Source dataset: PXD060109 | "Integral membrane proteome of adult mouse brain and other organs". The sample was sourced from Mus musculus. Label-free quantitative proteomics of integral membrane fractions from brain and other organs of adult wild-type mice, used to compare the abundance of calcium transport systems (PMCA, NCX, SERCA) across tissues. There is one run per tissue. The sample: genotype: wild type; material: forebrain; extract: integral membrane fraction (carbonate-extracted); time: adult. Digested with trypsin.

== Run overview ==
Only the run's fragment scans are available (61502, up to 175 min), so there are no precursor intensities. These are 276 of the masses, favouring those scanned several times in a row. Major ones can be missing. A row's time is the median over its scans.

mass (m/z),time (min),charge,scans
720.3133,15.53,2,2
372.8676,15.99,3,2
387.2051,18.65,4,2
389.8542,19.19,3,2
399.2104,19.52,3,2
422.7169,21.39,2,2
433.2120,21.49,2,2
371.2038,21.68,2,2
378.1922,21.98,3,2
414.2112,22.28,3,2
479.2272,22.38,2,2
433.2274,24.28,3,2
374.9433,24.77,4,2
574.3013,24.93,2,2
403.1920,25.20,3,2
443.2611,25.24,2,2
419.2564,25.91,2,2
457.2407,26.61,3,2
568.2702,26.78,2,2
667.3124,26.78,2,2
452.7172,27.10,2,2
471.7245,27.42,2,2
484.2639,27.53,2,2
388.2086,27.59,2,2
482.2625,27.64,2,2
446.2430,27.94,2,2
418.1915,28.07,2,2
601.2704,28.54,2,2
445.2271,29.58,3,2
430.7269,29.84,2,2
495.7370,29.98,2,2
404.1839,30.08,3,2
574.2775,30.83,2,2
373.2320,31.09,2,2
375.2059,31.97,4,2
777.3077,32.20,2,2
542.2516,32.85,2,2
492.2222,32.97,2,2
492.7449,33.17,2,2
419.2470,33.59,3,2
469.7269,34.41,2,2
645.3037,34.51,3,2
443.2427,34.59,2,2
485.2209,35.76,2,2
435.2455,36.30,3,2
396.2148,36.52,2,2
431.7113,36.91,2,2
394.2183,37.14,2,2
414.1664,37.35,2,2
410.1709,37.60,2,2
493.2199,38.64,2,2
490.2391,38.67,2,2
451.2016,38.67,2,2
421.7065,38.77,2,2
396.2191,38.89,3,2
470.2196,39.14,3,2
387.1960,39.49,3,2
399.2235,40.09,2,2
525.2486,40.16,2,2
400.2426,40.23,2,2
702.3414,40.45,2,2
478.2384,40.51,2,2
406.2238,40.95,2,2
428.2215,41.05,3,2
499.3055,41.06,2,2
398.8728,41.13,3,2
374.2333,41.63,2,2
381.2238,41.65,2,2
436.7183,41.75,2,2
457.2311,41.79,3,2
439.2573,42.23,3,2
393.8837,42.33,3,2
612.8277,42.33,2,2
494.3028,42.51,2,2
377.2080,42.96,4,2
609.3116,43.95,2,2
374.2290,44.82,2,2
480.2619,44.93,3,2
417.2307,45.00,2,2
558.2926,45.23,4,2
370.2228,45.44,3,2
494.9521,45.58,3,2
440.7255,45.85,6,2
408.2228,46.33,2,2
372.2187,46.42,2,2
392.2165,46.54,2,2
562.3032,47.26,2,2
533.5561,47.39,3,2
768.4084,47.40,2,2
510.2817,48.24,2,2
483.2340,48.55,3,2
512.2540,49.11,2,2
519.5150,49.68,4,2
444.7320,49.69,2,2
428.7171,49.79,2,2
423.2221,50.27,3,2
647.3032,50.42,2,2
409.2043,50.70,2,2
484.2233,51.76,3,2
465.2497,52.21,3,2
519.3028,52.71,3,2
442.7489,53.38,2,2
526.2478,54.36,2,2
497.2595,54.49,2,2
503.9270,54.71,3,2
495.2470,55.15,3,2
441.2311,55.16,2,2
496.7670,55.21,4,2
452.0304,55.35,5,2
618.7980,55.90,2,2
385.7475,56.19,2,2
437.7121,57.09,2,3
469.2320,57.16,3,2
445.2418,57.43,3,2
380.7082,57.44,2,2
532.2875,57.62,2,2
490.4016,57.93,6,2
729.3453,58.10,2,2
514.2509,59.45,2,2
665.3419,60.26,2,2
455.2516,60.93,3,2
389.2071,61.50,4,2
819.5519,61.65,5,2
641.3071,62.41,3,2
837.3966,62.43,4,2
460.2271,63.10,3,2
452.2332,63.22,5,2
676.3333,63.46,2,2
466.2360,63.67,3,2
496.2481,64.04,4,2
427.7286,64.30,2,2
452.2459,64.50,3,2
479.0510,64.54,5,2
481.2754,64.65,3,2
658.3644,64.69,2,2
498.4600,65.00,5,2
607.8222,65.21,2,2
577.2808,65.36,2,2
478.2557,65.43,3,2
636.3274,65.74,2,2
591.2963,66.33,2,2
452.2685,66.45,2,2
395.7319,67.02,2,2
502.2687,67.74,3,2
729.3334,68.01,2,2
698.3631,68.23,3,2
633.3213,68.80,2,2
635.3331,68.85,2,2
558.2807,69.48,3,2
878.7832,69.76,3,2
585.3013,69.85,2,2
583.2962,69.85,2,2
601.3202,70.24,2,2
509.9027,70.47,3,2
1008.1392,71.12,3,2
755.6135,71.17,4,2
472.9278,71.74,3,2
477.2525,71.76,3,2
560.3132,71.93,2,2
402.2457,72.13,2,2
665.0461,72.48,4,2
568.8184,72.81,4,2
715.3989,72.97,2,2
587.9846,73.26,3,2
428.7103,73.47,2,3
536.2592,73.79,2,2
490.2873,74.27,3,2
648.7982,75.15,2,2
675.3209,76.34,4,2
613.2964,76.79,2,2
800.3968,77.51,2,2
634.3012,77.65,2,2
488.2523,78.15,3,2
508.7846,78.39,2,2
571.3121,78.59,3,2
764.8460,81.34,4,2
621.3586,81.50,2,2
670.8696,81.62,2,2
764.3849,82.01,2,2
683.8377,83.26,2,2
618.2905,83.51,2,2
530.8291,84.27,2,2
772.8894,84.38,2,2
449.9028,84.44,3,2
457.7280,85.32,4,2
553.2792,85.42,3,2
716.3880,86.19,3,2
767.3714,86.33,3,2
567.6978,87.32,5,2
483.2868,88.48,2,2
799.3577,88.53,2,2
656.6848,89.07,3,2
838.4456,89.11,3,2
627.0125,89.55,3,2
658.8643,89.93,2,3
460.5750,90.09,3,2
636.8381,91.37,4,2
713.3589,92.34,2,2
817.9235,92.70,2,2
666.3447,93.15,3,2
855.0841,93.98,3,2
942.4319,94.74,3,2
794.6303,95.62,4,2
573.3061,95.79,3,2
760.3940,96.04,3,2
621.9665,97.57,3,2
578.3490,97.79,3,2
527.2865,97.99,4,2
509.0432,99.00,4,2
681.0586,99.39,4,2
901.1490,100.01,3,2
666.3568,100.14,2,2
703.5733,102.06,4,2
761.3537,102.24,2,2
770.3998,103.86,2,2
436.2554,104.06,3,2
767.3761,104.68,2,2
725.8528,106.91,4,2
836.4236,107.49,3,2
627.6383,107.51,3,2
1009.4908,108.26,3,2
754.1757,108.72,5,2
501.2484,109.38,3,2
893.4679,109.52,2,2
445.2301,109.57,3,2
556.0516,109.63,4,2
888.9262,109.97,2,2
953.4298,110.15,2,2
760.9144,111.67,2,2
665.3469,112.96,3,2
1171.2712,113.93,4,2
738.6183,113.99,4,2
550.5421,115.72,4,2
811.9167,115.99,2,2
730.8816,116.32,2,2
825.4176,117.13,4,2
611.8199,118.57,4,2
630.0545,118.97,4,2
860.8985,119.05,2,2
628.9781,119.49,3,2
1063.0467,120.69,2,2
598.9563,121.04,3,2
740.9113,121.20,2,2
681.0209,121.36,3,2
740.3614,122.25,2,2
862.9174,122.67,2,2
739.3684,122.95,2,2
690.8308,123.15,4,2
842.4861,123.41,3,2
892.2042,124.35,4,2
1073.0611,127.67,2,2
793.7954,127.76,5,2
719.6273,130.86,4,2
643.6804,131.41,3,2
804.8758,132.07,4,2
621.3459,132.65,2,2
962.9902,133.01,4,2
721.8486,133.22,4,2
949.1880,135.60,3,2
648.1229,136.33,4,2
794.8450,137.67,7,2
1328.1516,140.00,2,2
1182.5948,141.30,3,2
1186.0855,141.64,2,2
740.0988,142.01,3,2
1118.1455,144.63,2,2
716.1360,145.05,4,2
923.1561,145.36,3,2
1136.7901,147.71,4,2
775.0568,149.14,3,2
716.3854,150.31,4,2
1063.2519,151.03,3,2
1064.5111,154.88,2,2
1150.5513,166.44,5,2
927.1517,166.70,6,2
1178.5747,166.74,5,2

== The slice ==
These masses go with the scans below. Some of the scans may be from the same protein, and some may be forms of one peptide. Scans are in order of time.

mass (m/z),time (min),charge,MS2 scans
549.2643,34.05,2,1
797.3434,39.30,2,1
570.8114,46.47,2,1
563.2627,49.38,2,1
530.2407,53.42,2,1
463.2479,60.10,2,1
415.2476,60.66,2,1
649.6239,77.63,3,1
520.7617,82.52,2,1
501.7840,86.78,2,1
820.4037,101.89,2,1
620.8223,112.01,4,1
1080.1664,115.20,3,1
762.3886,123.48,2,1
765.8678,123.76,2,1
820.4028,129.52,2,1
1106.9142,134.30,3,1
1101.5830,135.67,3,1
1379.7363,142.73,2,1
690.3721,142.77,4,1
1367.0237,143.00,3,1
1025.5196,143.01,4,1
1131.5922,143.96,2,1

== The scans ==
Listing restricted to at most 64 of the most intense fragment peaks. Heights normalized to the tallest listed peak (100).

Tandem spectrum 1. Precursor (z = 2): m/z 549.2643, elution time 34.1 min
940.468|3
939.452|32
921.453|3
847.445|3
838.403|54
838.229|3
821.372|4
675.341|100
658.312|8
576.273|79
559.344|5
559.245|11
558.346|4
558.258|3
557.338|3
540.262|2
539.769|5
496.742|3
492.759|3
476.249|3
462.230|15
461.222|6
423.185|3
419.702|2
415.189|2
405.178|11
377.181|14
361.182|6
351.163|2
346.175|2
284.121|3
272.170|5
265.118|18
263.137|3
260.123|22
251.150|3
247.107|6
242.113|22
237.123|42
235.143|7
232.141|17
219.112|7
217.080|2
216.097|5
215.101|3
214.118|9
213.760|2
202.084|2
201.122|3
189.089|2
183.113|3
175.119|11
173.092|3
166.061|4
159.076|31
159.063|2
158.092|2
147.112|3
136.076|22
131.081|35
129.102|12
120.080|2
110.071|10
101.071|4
Interpretation: SATYVNTEGR (99%)
Ions assigned:
y6	675.341
y5	576.273
y7	838.403
int TY-CO	237.123
a2	131.081
y8	939.452
b2	159.076
Imm-Y	136.076
b3	260.123
b3-H2O	242.113
int TY	265.118
y2	232.141
y4	462.230
int YVN	377.181
y5-NH3	559.245
y1	175.119
b4-H2O	405.178
int VN	214.118
y6-NH3	658.312
int YV-CO	235.143
y3	361.182
y8-H2O^2	461.222
int TY-H2O	247.107
int NT	216.097
y7-NH3	821.372
y5-H2O	558.258
y9-H2O^2	496.742
int AT	173.092
int YV	263.137
b4	423.185
y7^2	419.702
prec-H2O^2	540.262
y1-NH3	158.092

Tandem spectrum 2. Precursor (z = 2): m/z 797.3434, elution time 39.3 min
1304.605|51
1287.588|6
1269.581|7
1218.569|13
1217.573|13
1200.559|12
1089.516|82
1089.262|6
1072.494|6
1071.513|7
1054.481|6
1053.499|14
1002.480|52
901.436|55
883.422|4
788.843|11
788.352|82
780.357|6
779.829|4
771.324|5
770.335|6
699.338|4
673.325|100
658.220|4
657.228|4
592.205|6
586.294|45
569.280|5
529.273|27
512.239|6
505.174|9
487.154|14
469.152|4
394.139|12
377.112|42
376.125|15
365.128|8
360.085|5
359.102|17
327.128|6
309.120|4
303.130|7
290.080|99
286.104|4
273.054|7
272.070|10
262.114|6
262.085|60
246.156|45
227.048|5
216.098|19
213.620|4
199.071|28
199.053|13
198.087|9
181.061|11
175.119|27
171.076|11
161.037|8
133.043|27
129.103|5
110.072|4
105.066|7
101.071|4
Interpretation: C[Carbamidomethyl]ESQSTLDSGPGEAR (99%)
Ions assigned:
y7	673.325
b2	290.080
y11	1089.516
y8	788.352
a2	262.085
y9	901.436
y10	1002.480
y13	1304.605
y2	246.156
y6	586.294
b3	377.112
a1	133.043
y1	175.119
y5	529.273
int SQ	216.098
b3-H2O	359.102
y12 M+1	1218.569
y12	1217.573
b2-H2O	272.070
int SQ-H2O	198.087
b4	505.174
int SQS	303.130
y11-H2O	1071.513
y11-NH3	1072.494
y8-H2O	770.335
y13-NH3	1287.588
b5	592.205
y8-NH3	771.324
y9-H2O	883.422
Imm-Q	101.071

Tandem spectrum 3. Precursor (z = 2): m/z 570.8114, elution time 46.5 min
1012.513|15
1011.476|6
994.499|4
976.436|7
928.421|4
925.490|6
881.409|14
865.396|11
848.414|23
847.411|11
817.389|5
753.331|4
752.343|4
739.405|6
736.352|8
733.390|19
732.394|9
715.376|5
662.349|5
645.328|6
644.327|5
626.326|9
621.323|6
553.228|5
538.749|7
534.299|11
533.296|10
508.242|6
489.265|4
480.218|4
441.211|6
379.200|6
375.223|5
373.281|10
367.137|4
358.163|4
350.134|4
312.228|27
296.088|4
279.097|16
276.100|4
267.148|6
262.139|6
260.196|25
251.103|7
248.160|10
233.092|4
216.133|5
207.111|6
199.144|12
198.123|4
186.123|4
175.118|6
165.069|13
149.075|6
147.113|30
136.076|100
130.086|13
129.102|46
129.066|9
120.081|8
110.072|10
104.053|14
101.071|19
Interpretation: KSWLHNDLK (99%)
Ions assigned:
y1-H2O	129.102
y1	147.113
y2	260.196
y8	1012.513
y1-NH3	130.086
Imm-H	110.072
y5	626.326
y7	925.490
y6	739.405
b7^2	441.211
y3	375.223
b2	216.133
int LHND	480.218
y4	489.265
b8	994.499
int HND	367.137
b2-H2O	198.123
Probably mixed in: M[Oxidation]QEDIEMTK [z=2] - y2 248.160, b2 276.100, y3 379.200, y4 508.242, y5 621.323, y6 736.352, y7 865.396

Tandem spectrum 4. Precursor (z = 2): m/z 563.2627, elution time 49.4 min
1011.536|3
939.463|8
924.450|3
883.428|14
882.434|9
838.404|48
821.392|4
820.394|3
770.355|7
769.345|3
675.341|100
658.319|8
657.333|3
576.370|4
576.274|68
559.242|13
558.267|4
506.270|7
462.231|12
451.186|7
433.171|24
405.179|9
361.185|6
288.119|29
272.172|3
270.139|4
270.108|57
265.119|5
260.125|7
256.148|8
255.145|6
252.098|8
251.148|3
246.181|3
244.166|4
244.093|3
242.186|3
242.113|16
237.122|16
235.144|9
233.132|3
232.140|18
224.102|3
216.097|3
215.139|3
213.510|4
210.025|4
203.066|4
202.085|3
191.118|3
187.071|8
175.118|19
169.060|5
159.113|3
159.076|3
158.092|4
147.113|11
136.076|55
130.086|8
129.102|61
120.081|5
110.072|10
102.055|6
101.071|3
Relative to scan 1, the neutral mass is about 28.00 Da heavier. Recurring here: scan 1's y1, y2, y3, y4, y5, y6, y7 and y8. Shifted by that mass: that scan's b2 to 187.071, b3 to 288.119, b4 to 451.186.
Interpretation: [Formyl]-SATYVNTEGR (90%)
Ions assigned:
y6	675.341
y5	576.274
b3-H2O	270.108
Imm-Y	136.076
y7	838.404
b3	288.119
b4-H2O	433.171
y1	175.118
y2	232.140
int TY-CO	237.122
y5-NH3	559.242
y4	462.231
b2	187.071
y6-NH3	658.319
y8	939.463
b4	451.186
a3	260.125
y3	361.185
Imm-E	102.055
int TY	265.119
b2-H2O	169.060
y5-H2O	558.267
y1-NH3	158.092
a2	159.076
y6-H2O	657.333
y7-H2O	820.394
int NT	216.097

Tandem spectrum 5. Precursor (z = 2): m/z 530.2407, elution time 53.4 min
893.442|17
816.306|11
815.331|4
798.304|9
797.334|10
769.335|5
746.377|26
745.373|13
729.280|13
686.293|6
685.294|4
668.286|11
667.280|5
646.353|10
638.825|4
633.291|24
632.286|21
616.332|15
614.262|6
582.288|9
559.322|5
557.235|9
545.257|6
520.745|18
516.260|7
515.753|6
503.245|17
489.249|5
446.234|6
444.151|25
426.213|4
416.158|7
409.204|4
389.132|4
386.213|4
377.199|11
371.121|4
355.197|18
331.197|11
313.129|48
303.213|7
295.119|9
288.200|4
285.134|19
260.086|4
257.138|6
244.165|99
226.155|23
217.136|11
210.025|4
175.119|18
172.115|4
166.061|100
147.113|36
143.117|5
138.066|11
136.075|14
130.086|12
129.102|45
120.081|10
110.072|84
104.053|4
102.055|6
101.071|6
Interpretation: [Formyl]-YDHLGDSPK (85%)
Ions assigned:
y2	244.165
Imm-H	110.072
y1-H2O	129.102
y1	147.113
b3	444.151
y2-H2O	226.155
y5	503.245
y6	616.332
Imm-Y	136.075
b6	729.280
y1-NH3	130.086
y3	331.197
y7^2	377.199
b7	816.306
b4	557.235
b7-H2O	798.304
a3	416.158
b5	614.262
int GDS	260.086

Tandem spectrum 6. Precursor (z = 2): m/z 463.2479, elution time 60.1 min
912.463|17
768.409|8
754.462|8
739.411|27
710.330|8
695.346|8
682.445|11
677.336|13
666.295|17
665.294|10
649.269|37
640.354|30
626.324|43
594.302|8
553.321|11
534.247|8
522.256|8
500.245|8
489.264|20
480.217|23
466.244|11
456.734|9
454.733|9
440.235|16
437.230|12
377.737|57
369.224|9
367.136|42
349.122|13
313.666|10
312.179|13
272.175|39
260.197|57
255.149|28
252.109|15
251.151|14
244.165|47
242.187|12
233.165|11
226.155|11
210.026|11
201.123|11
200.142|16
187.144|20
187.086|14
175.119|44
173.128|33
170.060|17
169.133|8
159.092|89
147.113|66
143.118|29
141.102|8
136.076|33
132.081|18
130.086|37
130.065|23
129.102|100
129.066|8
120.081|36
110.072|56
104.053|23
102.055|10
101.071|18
Against scan 3, this peptide measures about 215.13 Da lighter. Recurring here: that scan's y1, y2, y4, y5 and y6.
Interpretation: WLHNDLK (98%)
Ions assigned:
y1-H2O	129.102
Imm-W	159.092
y1	147.113
y2	260.197
Imm-H	110.072
y5	626.324
int HND	367.136
a2	272.175
b5-NH3	649.269
y1-NH3	130.086
y6	739.411
int LHND	480.217
y4	489.264
b5	666.295
y2-H2O	242.187
b3	437.230
y5^2	313.666
prec-NH3^2	454.733
b4-NH3	534.247

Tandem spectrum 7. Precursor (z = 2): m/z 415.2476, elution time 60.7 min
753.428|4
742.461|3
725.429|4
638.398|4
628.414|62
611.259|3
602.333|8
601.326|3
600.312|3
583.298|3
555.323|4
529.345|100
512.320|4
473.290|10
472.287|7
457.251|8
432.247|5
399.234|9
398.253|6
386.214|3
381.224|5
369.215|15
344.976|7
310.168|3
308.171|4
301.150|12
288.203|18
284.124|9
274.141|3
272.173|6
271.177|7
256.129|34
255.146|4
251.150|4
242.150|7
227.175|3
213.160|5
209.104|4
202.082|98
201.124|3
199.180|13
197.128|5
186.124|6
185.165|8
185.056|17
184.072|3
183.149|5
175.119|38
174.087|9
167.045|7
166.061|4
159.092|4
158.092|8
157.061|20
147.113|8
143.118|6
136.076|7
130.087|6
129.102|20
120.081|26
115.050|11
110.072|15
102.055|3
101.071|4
Interpretation: SNVLQLR (99%)
Ions assigned:
y4	529.345
b2	202.082
y5	628.414
y1	175.119
y2	288.203
b2-NH3	185.056
b3	301.150
a2	174.087
b3-NH3	284.124
y3-NH3	399.234
y1-NH3	158.092
int VL-CO	185.165
int LQ	242.150
y2-NH3	271.177
y3-H2O	398.253
int VL	213.160
y6-NH3	725.429
Imm-Q	101.071
y4-NH3	512.320
y6	742.461
b2-H2O	184.072

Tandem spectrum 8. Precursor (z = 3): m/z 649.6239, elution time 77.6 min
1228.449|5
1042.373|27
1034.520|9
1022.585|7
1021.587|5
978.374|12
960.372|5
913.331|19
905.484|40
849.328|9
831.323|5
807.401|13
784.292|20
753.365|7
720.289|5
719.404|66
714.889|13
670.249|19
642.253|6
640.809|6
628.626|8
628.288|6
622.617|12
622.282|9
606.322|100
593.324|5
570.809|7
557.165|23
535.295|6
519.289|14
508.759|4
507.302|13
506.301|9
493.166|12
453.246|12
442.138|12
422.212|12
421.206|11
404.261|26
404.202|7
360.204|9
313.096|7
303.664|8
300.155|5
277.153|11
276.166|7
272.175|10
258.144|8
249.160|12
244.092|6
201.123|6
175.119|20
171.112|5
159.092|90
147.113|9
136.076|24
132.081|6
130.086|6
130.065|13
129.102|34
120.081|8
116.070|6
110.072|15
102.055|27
Interpretation: [Formyl]-M[Oxidation]HEDINEEWISDKTR (70%); alternatively [Formyl]-MH[Oxidation]EDINEEWISDKTR (15%)
Ions assigned (top candidate):
y5	606.322
Imm-W	159.092
y6	719.404
y7	905.484
Imm-E	102.055
b8	1042.373
y3	404.261
b4	557.165
b6	784.292
y1	175.119
b7	913.331
b5	670.249
Imm-H	110.072
y4	519.289
b3	442.138
y7^2	453.246
b4-CH4SO	493.166
b8-CH4SO	978.374
y6^2	360.204
y8	1034.520
y5^2	303.664
prec-CH4SO^3 M+1	628.626
b2	313.096
y2	276.166
y12^2	753.365
int IS	201.123
prec-CH4SO^3	628.288
int NE	244.092
a5	642.253
b9	1228.449
b6-CH4SO	720.289
y8-H2O^2	508.759

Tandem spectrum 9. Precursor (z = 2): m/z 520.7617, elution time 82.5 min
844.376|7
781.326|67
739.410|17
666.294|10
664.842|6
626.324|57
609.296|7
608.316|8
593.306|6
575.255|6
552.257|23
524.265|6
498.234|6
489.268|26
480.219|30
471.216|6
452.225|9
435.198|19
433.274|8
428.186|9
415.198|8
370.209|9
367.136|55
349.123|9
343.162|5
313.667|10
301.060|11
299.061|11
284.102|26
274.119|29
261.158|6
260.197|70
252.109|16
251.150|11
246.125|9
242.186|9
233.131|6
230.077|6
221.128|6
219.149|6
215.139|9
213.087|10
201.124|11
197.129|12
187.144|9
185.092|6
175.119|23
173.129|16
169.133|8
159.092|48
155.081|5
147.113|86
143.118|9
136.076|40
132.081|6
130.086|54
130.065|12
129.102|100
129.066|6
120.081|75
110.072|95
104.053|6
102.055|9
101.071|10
Compared with scan 3, the neutral mass is about 100.10 Da lighter. Shared peaks include scan 3's y1, y2, y4, y5 and y6.
Interpretation: [Formyl]-SWLHNDLK (85%)
Ions assigned:
y1-H2O	129.102
Imm-H	110.072
y1	147.113
y2	260.197
b6	781.326
y5	626.324
int HND	367.136
y1-NH3	130.086
Imm-W	159.092
int LHND	480.219
a2	274.119
y4	489.268
b2-H2O	284.102
b4	552.257
y6	739.410
int HN	252.109
int LH	251.150
b5	666.294
y5^2	313.667
y2-H2O	242.186
y6^2	370.209
y5-H2O	608.316
b3	415.198
y5-NH3	609.296
a4	524.265
int ND	230.077
int NDL	343.162

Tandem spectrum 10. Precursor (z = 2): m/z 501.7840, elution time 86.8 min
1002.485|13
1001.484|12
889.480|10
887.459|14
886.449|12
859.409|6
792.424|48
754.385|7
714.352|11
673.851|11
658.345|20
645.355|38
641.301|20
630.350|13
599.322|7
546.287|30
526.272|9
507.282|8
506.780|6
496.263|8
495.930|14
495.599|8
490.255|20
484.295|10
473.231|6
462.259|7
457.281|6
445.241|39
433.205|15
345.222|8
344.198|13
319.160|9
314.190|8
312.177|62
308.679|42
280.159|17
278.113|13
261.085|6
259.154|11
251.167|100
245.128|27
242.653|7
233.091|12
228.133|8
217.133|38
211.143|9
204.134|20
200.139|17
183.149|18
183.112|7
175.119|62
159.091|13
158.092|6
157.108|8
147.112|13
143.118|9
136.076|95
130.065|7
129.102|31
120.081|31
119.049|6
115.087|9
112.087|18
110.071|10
Interpretation: LPFVINDGK (99%)
Ions assigned:
y7	792.424
y8^2	445.241
y6	645.355
y1-H2O	129.102
Imm-F	120.081
y5	546.287
y2	204.134
a2	183.149
y4	433.205
y1	147.112
int PFV	344.198
y8	889.480
b2	211.143
y3	319.160
b4	457.281
Probably mixed in: RFWPAIDDGLRR [z=3] - y1 175.119, b3 490.255, b5 658.345, b7 886.449, b8 1001.484

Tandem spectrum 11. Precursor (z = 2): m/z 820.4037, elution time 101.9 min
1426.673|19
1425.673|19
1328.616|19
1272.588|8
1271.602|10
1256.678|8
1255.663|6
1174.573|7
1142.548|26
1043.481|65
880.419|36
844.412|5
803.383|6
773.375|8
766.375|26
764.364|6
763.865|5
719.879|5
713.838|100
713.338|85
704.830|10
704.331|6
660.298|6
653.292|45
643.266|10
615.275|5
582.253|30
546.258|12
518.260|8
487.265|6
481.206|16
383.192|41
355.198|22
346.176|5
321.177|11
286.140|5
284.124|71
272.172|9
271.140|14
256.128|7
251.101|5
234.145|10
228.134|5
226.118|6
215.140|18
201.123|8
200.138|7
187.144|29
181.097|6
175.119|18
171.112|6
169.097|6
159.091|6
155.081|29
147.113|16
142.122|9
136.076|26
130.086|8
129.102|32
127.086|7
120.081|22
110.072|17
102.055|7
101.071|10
Interpretation: LTPGEVYNLATC[Carbamidomethyl]SSK (99%)
Ions assigned:
y13^2 M+1	713.838
y13^2	713.338
int PGE	284.124
y9	1043.481
y6	653.292
int PGEV	383.192
y8	880.419
y1-H2O	129.102
y5	582.253
int PG	155.081
a2	187.144
y10	1142.548
y7	766.375
Imm-Y	136.076
y12	1328.616
y13 M+1	1426.673
y13	1425.673
b2	215.140
y4	481.206
y1	147.113
int PGEVY	546.258
y3	321.177
y13-NH3^2	704.830
y2	234.145
y11	1271.602
y1-NH3	130.086
int PG-CO	127.086
Imm-E	102.055
int NL-CO	200.138
int TPG	256.128
y14^2 M+1	764.364
y13-H2O^2	704.331
int PGEVYN	660.298
int GEV	286.140
y14^2	763.865
int NL	228.134

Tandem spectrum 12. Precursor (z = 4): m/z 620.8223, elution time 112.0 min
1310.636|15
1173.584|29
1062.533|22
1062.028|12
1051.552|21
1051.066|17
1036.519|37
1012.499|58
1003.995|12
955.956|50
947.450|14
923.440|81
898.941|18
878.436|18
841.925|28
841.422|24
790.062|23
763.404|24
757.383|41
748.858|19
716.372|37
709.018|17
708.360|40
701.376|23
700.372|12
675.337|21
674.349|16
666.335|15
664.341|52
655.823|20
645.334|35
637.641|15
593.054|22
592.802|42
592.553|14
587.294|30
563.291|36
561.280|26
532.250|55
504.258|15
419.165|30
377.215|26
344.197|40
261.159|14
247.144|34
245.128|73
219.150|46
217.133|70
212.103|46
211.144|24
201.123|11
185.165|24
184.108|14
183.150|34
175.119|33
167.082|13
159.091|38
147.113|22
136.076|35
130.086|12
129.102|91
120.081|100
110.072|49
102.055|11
Interpretation: LPFVINDGKWHHIC[Carbamidomethyl]VTWTTR (99%)
Ions assigned:
Imm-F	120.081
y7	923.440
int PF	245.128
int PF-CO	217.133
y16^2	1012.499
y5	664.341
y15^2	955.956
Imm-H	110.072
int FV-CO	219.150
y18^3	757.383
y17^3	708.360
int PFV	344.197
Imm-W	159.091
y8	1036.519
y4	563.291
b11-H2O^2	645.334
a2	183.150
int FV	247.144
y1	175.119
y9^2	587.294
y9	1173.584
y13^2 M+1	841.925
y3	377.215
y13^3	561.280
b2	211.144
y13^2	841.422
y6	763.404
y17^2 M+1	1062.533
y16^3	675.337
y10^2	655.823
y11^2	748.858
y14^2	898.941
y15^3	637.641
y10	1310.636
y15-NH3^2	947.450
y19^4	592.553
y16-NH3^2	1003.995
y17^2	1062.028
int VT	201.123

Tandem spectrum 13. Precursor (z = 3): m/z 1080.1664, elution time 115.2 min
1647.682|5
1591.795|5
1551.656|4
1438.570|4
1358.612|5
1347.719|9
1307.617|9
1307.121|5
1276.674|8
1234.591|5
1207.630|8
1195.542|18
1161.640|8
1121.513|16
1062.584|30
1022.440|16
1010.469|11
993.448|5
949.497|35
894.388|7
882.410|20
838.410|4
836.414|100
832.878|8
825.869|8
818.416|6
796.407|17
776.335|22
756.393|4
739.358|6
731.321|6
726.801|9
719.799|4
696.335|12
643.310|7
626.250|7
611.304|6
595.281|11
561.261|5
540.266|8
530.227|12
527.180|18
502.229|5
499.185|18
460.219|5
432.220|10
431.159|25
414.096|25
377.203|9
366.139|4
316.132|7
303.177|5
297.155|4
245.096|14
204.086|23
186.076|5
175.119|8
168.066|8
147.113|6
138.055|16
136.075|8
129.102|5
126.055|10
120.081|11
Interpretation: DC[Trioxidation]FIVYQGHHGDVGAPM[Oxidation]ADVILPGAAYTEK (55%); alternatively DC[Trioxidation]FIVYQGHHGDVGAP[Oxidation]MADVILPGAAYTEK (30%)
Ions assigned (top candidate):
y8	836.414
y9	949.497
y10	1062.584
int PM[Oxidation]AD	431.159
b3	414.096
b4	527.180
a4	499.185
y15^2	796.407
int PM[Oxidation]	245.096
int PM[Oxidation]ADV	530.227
Imm-F	120.081
y25^2 M+1	1307.617
y13	1347.719
y3	377.203
y11	1161.640
y4	540.266
Imm-Y	136.075
y12	1276.674
b5	626.250
int APM[Oxidation]	316.132
int PM[Oxidation]ADVI	643.310
y5	611.304
y7	739.358
y1	147.113
y25^2	1307.121
b15	1647.682
int PGAAY	460.219
y15	1591.795
y1-H2O	129.102
int PGAA	297.155

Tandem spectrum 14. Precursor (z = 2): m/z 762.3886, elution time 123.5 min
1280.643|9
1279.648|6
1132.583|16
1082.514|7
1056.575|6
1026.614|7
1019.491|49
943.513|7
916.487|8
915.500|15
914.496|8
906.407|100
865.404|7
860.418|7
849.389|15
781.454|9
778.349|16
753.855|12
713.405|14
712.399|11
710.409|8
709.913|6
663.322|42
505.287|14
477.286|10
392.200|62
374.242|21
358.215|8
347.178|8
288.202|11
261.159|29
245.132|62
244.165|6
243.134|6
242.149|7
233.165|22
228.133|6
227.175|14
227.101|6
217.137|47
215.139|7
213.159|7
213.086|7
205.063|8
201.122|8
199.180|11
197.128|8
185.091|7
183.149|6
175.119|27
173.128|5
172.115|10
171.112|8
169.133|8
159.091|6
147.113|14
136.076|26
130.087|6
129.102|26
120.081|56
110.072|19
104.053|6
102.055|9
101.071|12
Interpretation: MLFLLGADGGC[Carbamidomethyl]ITR (99%)
Ions assigned:
y9	906.407
b2	245.132
b3	392.200
Imm-F	120.081
y10	1019.491
a2	217.137
y6	663.322
int LF	261.159
y1	175.119
int LF-CO	233.165
int LFL	374.242
y7	778.349
y11	1132.583
y8	849.389
int LL	227.175
b4	505.287
int LL-CO	199.180
a4	477.286
y12 M+1	1280.643
int IT-H2O	197.128
int LG	171.112
int LGA	242.149
int IT	215.139
y12	1279.648
Imm-M	104.053

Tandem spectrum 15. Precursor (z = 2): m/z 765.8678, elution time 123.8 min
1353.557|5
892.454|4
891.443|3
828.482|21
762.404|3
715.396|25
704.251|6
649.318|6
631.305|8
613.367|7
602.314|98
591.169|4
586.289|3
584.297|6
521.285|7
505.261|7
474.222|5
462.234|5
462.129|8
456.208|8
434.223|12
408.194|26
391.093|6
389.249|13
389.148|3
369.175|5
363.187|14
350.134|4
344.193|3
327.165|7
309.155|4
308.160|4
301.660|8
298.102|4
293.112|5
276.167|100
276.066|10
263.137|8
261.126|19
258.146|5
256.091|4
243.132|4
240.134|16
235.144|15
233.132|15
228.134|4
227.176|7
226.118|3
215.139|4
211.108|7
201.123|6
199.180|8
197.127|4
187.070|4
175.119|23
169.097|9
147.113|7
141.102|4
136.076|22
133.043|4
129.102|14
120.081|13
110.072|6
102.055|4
Interpretation: M[Oxidation]LFLLGADGGC[Trioxidation]ITR (30%)
Ions assigned:
y2	276.167
b3	408.194
y1	175.119
b2	261.126
a2	233.132
Imm-F	120.081
y3	389.249
b4	521.285
b2-CH4SO	197.127

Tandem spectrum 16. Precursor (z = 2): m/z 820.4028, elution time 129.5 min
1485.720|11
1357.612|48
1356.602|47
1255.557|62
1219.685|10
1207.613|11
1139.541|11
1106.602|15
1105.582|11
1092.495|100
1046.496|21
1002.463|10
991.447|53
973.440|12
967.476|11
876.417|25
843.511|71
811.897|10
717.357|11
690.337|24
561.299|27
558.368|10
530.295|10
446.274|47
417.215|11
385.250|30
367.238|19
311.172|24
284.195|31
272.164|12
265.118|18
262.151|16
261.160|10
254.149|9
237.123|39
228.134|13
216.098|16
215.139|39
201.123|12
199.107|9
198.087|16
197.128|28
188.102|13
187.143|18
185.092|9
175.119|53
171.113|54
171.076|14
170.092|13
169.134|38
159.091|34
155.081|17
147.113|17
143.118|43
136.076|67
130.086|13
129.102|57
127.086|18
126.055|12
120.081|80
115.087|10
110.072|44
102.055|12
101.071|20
Interpretation: GLLTYTS[Formyl]WEDALSR (90%)
Ions assigned:
y9	1092.495
Imm-Y	136.076
y10	1255.557
b2	171.113
y8	991.447
y1	175.119
y11 M+1	1357.612
y4	446.274
y11	1356.602
a2	143.118
int TY-CO	237.123
int LT	215.139
Imm-W	159.091
b3	284.195
b4	385.250
int LT-H2O	197.128
y5	561.299
y7	876.417
y6	690.337
b4-H2O	367.238
int LT-CO	187.143
int TY	265.118
y2	262.151
int LS	201.123
Imm-E	102.055
y8-H2O	973.440
b5-H2O	530.295
prec-NH3^2	811.897

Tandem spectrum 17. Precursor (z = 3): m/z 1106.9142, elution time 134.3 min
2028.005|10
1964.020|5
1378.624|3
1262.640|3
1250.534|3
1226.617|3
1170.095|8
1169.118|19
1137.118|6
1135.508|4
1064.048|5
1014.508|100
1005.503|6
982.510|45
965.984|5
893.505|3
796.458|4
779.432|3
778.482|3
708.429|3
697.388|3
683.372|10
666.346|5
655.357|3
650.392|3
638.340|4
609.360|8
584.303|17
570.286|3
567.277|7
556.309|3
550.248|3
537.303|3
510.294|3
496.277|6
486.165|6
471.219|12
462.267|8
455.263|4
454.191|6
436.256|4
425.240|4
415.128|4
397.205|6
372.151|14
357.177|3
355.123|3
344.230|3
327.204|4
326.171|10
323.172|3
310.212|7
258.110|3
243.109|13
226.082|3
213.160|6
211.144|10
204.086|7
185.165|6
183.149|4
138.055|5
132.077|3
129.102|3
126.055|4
Interpretation: LVNQEVLADPLVPPQLTIKDFYM[Oxidation]TDSISR (99%)
Ions assigned:
y17^2	1014.508
b9	982.510
y20^2	1169.118
b5	584.303
int NQE	372.151
int NQ	243.109
int VNQE	471.219
y17	2028.005
int DPL	326.171
b6	683.372
int PL	211.144
y4	462.267
b5-NH3	567.277
int PLV	310.212
int LADP	397.205
y17-H2O^2	1005.503
y20-CH4SO^2	1137.118
a2	185.165
b2	213.160
y17-CH4SO	1964.020
b6-NH3	666.346
y18^2	1064.048
y16^2	965.984
b4	455.263
int DPLV	425.240
int PPQL	436.256
y9	1135.508
b3	327.204
int PL-CO	183.149
b7	796.458
y10	1250.534
y21^2	1226.617
y11	1378.624
int QEV	357.177
int PPQLT	537.303
int QE	258.110
b7-NH3	779.432
int PPQ	323.172
a5	556.309

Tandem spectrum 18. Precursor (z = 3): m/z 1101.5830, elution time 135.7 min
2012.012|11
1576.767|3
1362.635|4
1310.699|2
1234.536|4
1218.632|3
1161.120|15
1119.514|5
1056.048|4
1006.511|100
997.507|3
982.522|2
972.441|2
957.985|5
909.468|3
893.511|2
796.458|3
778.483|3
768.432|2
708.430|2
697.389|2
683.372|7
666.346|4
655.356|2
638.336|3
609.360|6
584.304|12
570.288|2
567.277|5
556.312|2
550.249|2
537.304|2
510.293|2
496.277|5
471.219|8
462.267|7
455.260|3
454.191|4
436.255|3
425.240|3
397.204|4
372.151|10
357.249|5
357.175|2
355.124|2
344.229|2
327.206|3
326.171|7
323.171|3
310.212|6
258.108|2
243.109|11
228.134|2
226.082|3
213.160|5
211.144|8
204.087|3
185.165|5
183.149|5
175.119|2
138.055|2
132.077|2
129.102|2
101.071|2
Against scan 17, the neutral mass is about 15.99 Da lighter. Shared peaks include scan 17's b2, b3, b4, b5, b6, b7, b9 and y4. Shifted by that mass, divided by the ion's charge: scan 17's y9 to 1119.514, y10 to 1234.536, y11 to 1362.635, y16^2 to 957.985, y17 to 2012.012.
Interpretation: LVNQEVLADPLVPPQLTIKDFYMTDSISR (99%)
Ions assigned:
y17^2	1006.511
y20^2	1161.120
b5	584.304
int NQ	243.109
y17	2012.012
int NQE	372.151
int VNQE	471.219
int PL	211.144
int DPL	326.171
b6	683.372
y4	462.267
int PLV	310.212
y16^2	957.985
int PL-CO	183.149
b5-NH3	567.277
b2	213.160
a2	185.165
y9	1119.514
y11	1362.635
b6-NH3	666.346
y10	1234.536
y18^2	1056.048
y17-H2O^2	997.507
b4	455.260
int DPLV	425.240
b3	327.206
int PPQL	436.255
y15^2	909.468
int PPQ	323.171
y13	1576.767
y21^2	1218.632
b7	796.458
b9	982.522
int PPQLT	537.304
int QEV	357.175
y1	175.119
int QE	258.108
y23^2	1310.699
Imm-Q	101.071
a5	556.312
y8	972.441

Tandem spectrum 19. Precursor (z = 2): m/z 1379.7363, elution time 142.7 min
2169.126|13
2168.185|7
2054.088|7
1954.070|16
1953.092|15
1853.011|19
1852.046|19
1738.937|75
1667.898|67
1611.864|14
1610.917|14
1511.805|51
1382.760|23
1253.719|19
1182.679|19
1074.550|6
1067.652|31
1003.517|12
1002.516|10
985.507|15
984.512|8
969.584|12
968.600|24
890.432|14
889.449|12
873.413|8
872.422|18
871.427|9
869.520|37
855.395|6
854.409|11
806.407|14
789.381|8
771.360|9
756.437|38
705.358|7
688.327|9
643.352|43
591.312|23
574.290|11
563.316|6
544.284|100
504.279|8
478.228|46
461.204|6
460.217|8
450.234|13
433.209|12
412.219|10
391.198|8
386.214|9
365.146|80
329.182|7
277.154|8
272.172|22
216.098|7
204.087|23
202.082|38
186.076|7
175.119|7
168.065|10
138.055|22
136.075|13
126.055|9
Interpretation: SNYLLNTTIAGVEEADVVLLVGTNPR (99%)
Ions assigned:
y5	544.284
b3	365.146
y17	1738.937
y16	1667.898
y14	1511.805
b4	478.228
y6	643.352
y7	756.437
b2	202.082
y8	869.520
y10	1067.652
y9	968.600
y13	1382.760
b5	591.312
y2	272.172
y12	1253.719
y11	1182.679
b8-NH3	890.432
b7	806.407
Imm-Y	136.075
a4	450.234
b9-NH3	1003.517
b8-H2O	889.449
b5-NH3	574.290
b9-H2O	1002.516
y3	386.214
b6-NH3	688.327
int NYL	391.198
int YL	277.154
b4-H2O	460.217
int NYLL	504.279
b7-NH3	789.381
b6	705.358
int NT	216.098
int LNT	329.182
y1	175.119
y20	2054.088
b4-NH3	461.204
b10-NH3	1074.550
a5	563.316

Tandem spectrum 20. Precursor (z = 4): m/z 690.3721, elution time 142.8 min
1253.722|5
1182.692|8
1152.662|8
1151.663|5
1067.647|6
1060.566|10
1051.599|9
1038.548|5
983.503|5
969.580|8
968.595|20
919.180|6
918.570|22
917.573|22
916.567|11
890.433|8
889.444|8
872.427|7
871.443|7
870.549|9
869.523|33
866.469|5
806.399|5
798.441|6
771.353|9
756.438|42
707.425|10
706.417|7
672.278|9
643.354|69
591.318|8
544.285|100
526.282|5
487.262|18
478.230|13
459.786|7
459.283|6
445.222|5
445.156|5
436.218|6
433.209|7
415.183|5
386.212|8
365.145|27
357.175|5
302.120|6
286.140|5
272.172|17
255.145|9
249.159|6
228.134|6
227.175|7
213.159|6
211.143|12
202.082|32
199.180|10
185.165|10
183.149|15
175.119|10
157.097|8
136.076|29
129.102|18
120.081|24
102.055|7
The same neutral mass as scan 19, at another charge and at about the same time. Recurring here: that scan's y5, y6, y7, y8, y9, y10, y11 and y12.
Interpretation: SNYLLNTTIAGVEEADVVLLVGTNPR (99%)
Ions assigned:
y5	544.285
y6	643.354
y7	756.438
y8	869.523
b2	202.082
Imm-Y	136.076
b3	365.145
y9	968.595
y4	487.262
int GV-CO	129.102
y2	272.172
b4	478.230
y1	175.119
int VL-CO	185.165
int LL-CO	199.180
y2-NH3	255.145
b5	591.318
y11	1182.692
int GV	157.097
b8-NH3	890.433
b8-H2O	889.444
y3	386.212
Imm-E	102.055
int LL	227.175
y10	1067.647
int VL	213.159
int LN	228.134
int EEAD	445.156
int GVEE	415.183
b7	806.399
y12	1253.722
int AGVE	357.175
int GVE	286.140

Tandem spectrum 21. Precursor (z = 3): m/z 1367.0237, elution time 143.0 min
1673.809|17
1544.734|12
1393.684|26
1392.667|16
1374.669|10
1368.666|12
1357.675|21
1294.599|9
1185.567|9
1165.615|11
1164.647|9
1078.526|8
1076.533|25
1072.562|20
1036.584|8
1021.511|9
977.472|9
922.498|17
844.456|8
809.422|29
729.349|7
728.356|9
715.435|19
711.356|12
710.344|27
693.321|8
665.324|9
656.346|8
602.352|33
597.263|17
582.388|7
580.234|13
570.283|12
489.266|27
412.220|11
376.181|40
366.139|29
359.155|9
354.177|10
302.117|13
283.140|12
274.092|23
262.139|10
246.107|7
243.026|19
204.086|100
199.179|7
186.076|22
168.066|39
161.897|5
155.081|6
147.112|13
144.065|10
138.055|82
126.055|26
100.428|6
Interpretation: SSAAPGVGTPFSYAVPGQANELVLIEWGNNPMEILINDK (90%)
Ions assigned:
y3	376.181
y5	602.352
y4	489.266
b9-H2O	710.344
y12	1357.675
y9	1072.562
y6	715.435
int PGQANE	597.263
b15	1392.667
y1	147.112
b7	570.283
int PGQ	283.140
int PGVGT	412.220
b15-H2O	1374.669
int PGQA	354.177
y2	262.139
b9	728.356
y3-NH3	359.155
int PFSYAV	665.324
b3	246.107

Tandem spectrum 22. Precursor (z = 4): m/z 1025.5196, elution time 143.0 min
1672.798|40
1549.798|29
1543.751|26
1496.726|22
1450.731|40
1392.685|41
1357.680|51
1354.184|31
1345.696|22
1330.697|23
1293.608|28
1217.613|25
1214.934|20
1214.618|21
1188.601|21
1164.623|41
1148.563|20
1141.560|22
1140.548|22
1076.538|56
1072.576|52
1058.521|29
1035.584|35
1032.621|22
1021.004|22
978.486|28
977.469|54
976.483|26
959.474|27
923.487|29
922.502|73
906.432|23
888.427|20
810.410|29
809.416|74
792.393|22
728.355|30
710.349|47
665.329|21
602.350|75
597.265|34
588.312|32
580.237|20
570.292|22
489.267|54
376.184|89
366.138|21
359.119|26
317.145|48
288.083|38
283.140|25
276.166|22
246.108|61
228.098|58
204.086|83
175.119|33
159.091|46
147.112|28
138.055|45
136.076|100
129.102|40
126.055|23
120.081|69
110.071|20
The same neutral mass as scan 21, at another charge and at about the same time. Recurring here: that scan's b9, b15, y1, y3, y4, y5, y9 and y12.
Interpretation: SSAAPGVGTPFSYAVPGQANELVLIEWGNNPMEILINDK (90%)
Ions assigned:
Imm-Y	136.076
y3	376.184
y5	602.350
Imm-F	120.081
b3	246.108
b3-H2O	228.098
y4	489.267
y9	1072.576
y12	1357.680
b4	317.145
b9-H2O	710.349
Imm-W	159.091
b15	1392.685
y1-H2O	129.102
y14	1672.798
int PGQANE	597.265
y24^2	1354.184
b9	728.355
b14	1293.608
y1	147.112
y13	1543.751
int PGQ	283.140
prec-H2O^4	1021.004
b7	570.292
int PFSYAV	665.329

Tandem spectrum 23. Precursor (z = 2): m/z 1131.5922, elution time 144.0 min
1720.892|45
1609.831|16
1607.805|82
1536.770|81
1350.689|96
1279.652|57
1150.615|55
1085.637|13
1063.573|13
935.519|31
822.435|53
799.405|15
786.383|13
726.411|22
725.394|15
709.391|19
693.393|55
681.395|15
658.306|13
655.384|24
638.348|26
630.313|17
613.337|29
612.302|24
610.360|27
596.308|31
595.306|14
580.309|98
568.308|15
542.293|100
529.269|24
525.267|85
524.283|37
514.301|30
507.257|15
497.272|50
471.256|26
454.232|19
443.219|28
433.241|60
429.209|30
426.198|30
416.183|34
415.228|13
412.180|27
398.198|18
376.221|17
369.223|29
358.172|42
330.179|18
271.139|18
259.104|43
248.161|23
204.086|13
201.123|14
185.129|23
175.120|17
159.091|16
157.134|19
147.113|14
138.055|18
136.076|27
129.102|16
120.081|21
Interpretation: ALSGNVIAWAESQIEIFGGATK (99%)
Ions assigned:
b6	542.293
y6	580.309
y13	1350.689
b6-NH3	525.267
y15	1607.805
y14	1536.770
y5	433.241
y12	1279.652
y7	693.393
y11	1150.615
y8	822.435
y16	1720.892
int SGN	259.104
int SGNV	358.172
b6-H2O	524.283
y9	935.519
b5-NH3	426.198
a6	514.301
b7-NH3	638.348
b7	655.384
b2	185.129
y2	248.161
b8	726.411
Imm-F	120.081
b8-NH3	709.391
a2	157.134
int GNV	271.139
y4	376.221
Imm-W	159.091
y1-H2O	129.102
y1	147.113
int LS	201.123
y5-H2O	415.228
y10	1063.573

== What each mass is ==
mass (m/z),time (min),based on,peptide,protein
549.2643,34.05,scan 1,SATYVNTEGR,Ndufs1
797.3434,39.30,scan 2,C[Carbamidomethyl]ESQSTLDSGPGEAR,Nptx1
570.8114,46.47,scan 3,KSWLHNDLK,Ndufs1
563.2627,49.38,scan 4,[Formyl]-SATYVNTEGR,Ndufs1
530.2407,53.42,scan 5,[Formyl]-YDHLGDSPK,Ndufs1
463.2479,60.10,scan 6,WLHNDLK,Ndufs1
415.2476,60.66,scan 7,SNVLQLR,Nptx1
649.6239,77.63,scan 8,[Formyl]-M[Oxidation]HEDINEEWISDKTR (site uncertain),Ndufs1
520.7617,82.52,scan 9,[Formyl]-SWLHNDLK,Ndufs1
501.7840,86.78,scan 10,LPFVINDGK,Nptx1
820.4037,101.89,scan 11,LTPGEVYNLATC[Carbamidomethyl]SSK,Nptx1
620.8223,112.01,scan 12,LPFVINDGKWHHIC[Carbamidomethyl]VTWTTR,Nptx1
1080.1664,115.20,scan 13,DC[Trioxidation]FIVYQGHHGDVGAPM[Oxidation]ADVILPGAAYTEK (site uncertain),Ndufs1
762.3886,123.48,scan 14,MLFLLGADGGC[Carbamidomethyl]ITR,Ndufs1
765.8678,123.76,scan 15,M[Oxidation]LFLLGADGGC[Trioxidation]ITR (only a guess),"Ndufs1, if the peptide is right"
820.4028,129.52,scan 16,GLLTYTS[Formyl]WEDALSR,Ndufs1
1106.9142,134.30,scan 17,LVNQEVLADPLVPPQLTIKDFYM[Oxidation]TDSISR,Ndufs1
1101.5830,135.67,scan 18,LVNQEVLADPLVPPQLTIKDFYMTDSISR,Ndufs1
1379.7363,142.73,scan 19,SNYLLNTTIAGVEEADVVLLVGTNPR,Ndufs1
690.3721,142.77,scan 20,SNYLLNTTIAGVEEADVVLLVGTNPR,Ndufs1
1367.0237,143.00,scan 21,SSAAPGVGTPFSYAVPGQANELVLIEWGNNPMEILINDK,Nptx1
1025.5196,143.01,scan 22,SSAAPGVGTPFSYAVPGQANELVLIEWGNNPMEILINDK,Nptx1
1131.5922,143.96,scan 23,ALSGNVIAWAESQIEIFGGATK,Nptx1

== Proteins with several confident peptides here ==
- Scans 1, 3, 4, 5, 6, 8, 9, 13, 14, 16, 17, 18, 19 and 20: 11 peptides of NADH-ubiquinone oxidoreductase 75 kDa subunit, mitochondrial (Ndufs1, Q91VD9). These scans cover residues 277-291, 312-325, 383-408, 420-428, 442-450, 544-557, 563-602 and 674-702 of its 727 residues. Scan 15 may belong here too.
- Scans 2, 7, 10, 11, 12, 21, 22 and 23: 7 peptides of Neuronal pentraxin-1 (Nptx1, Q62443). These scans cover residues 56-62, 89-103, 261-299, 303-322 and 386-422 of its 432 residues.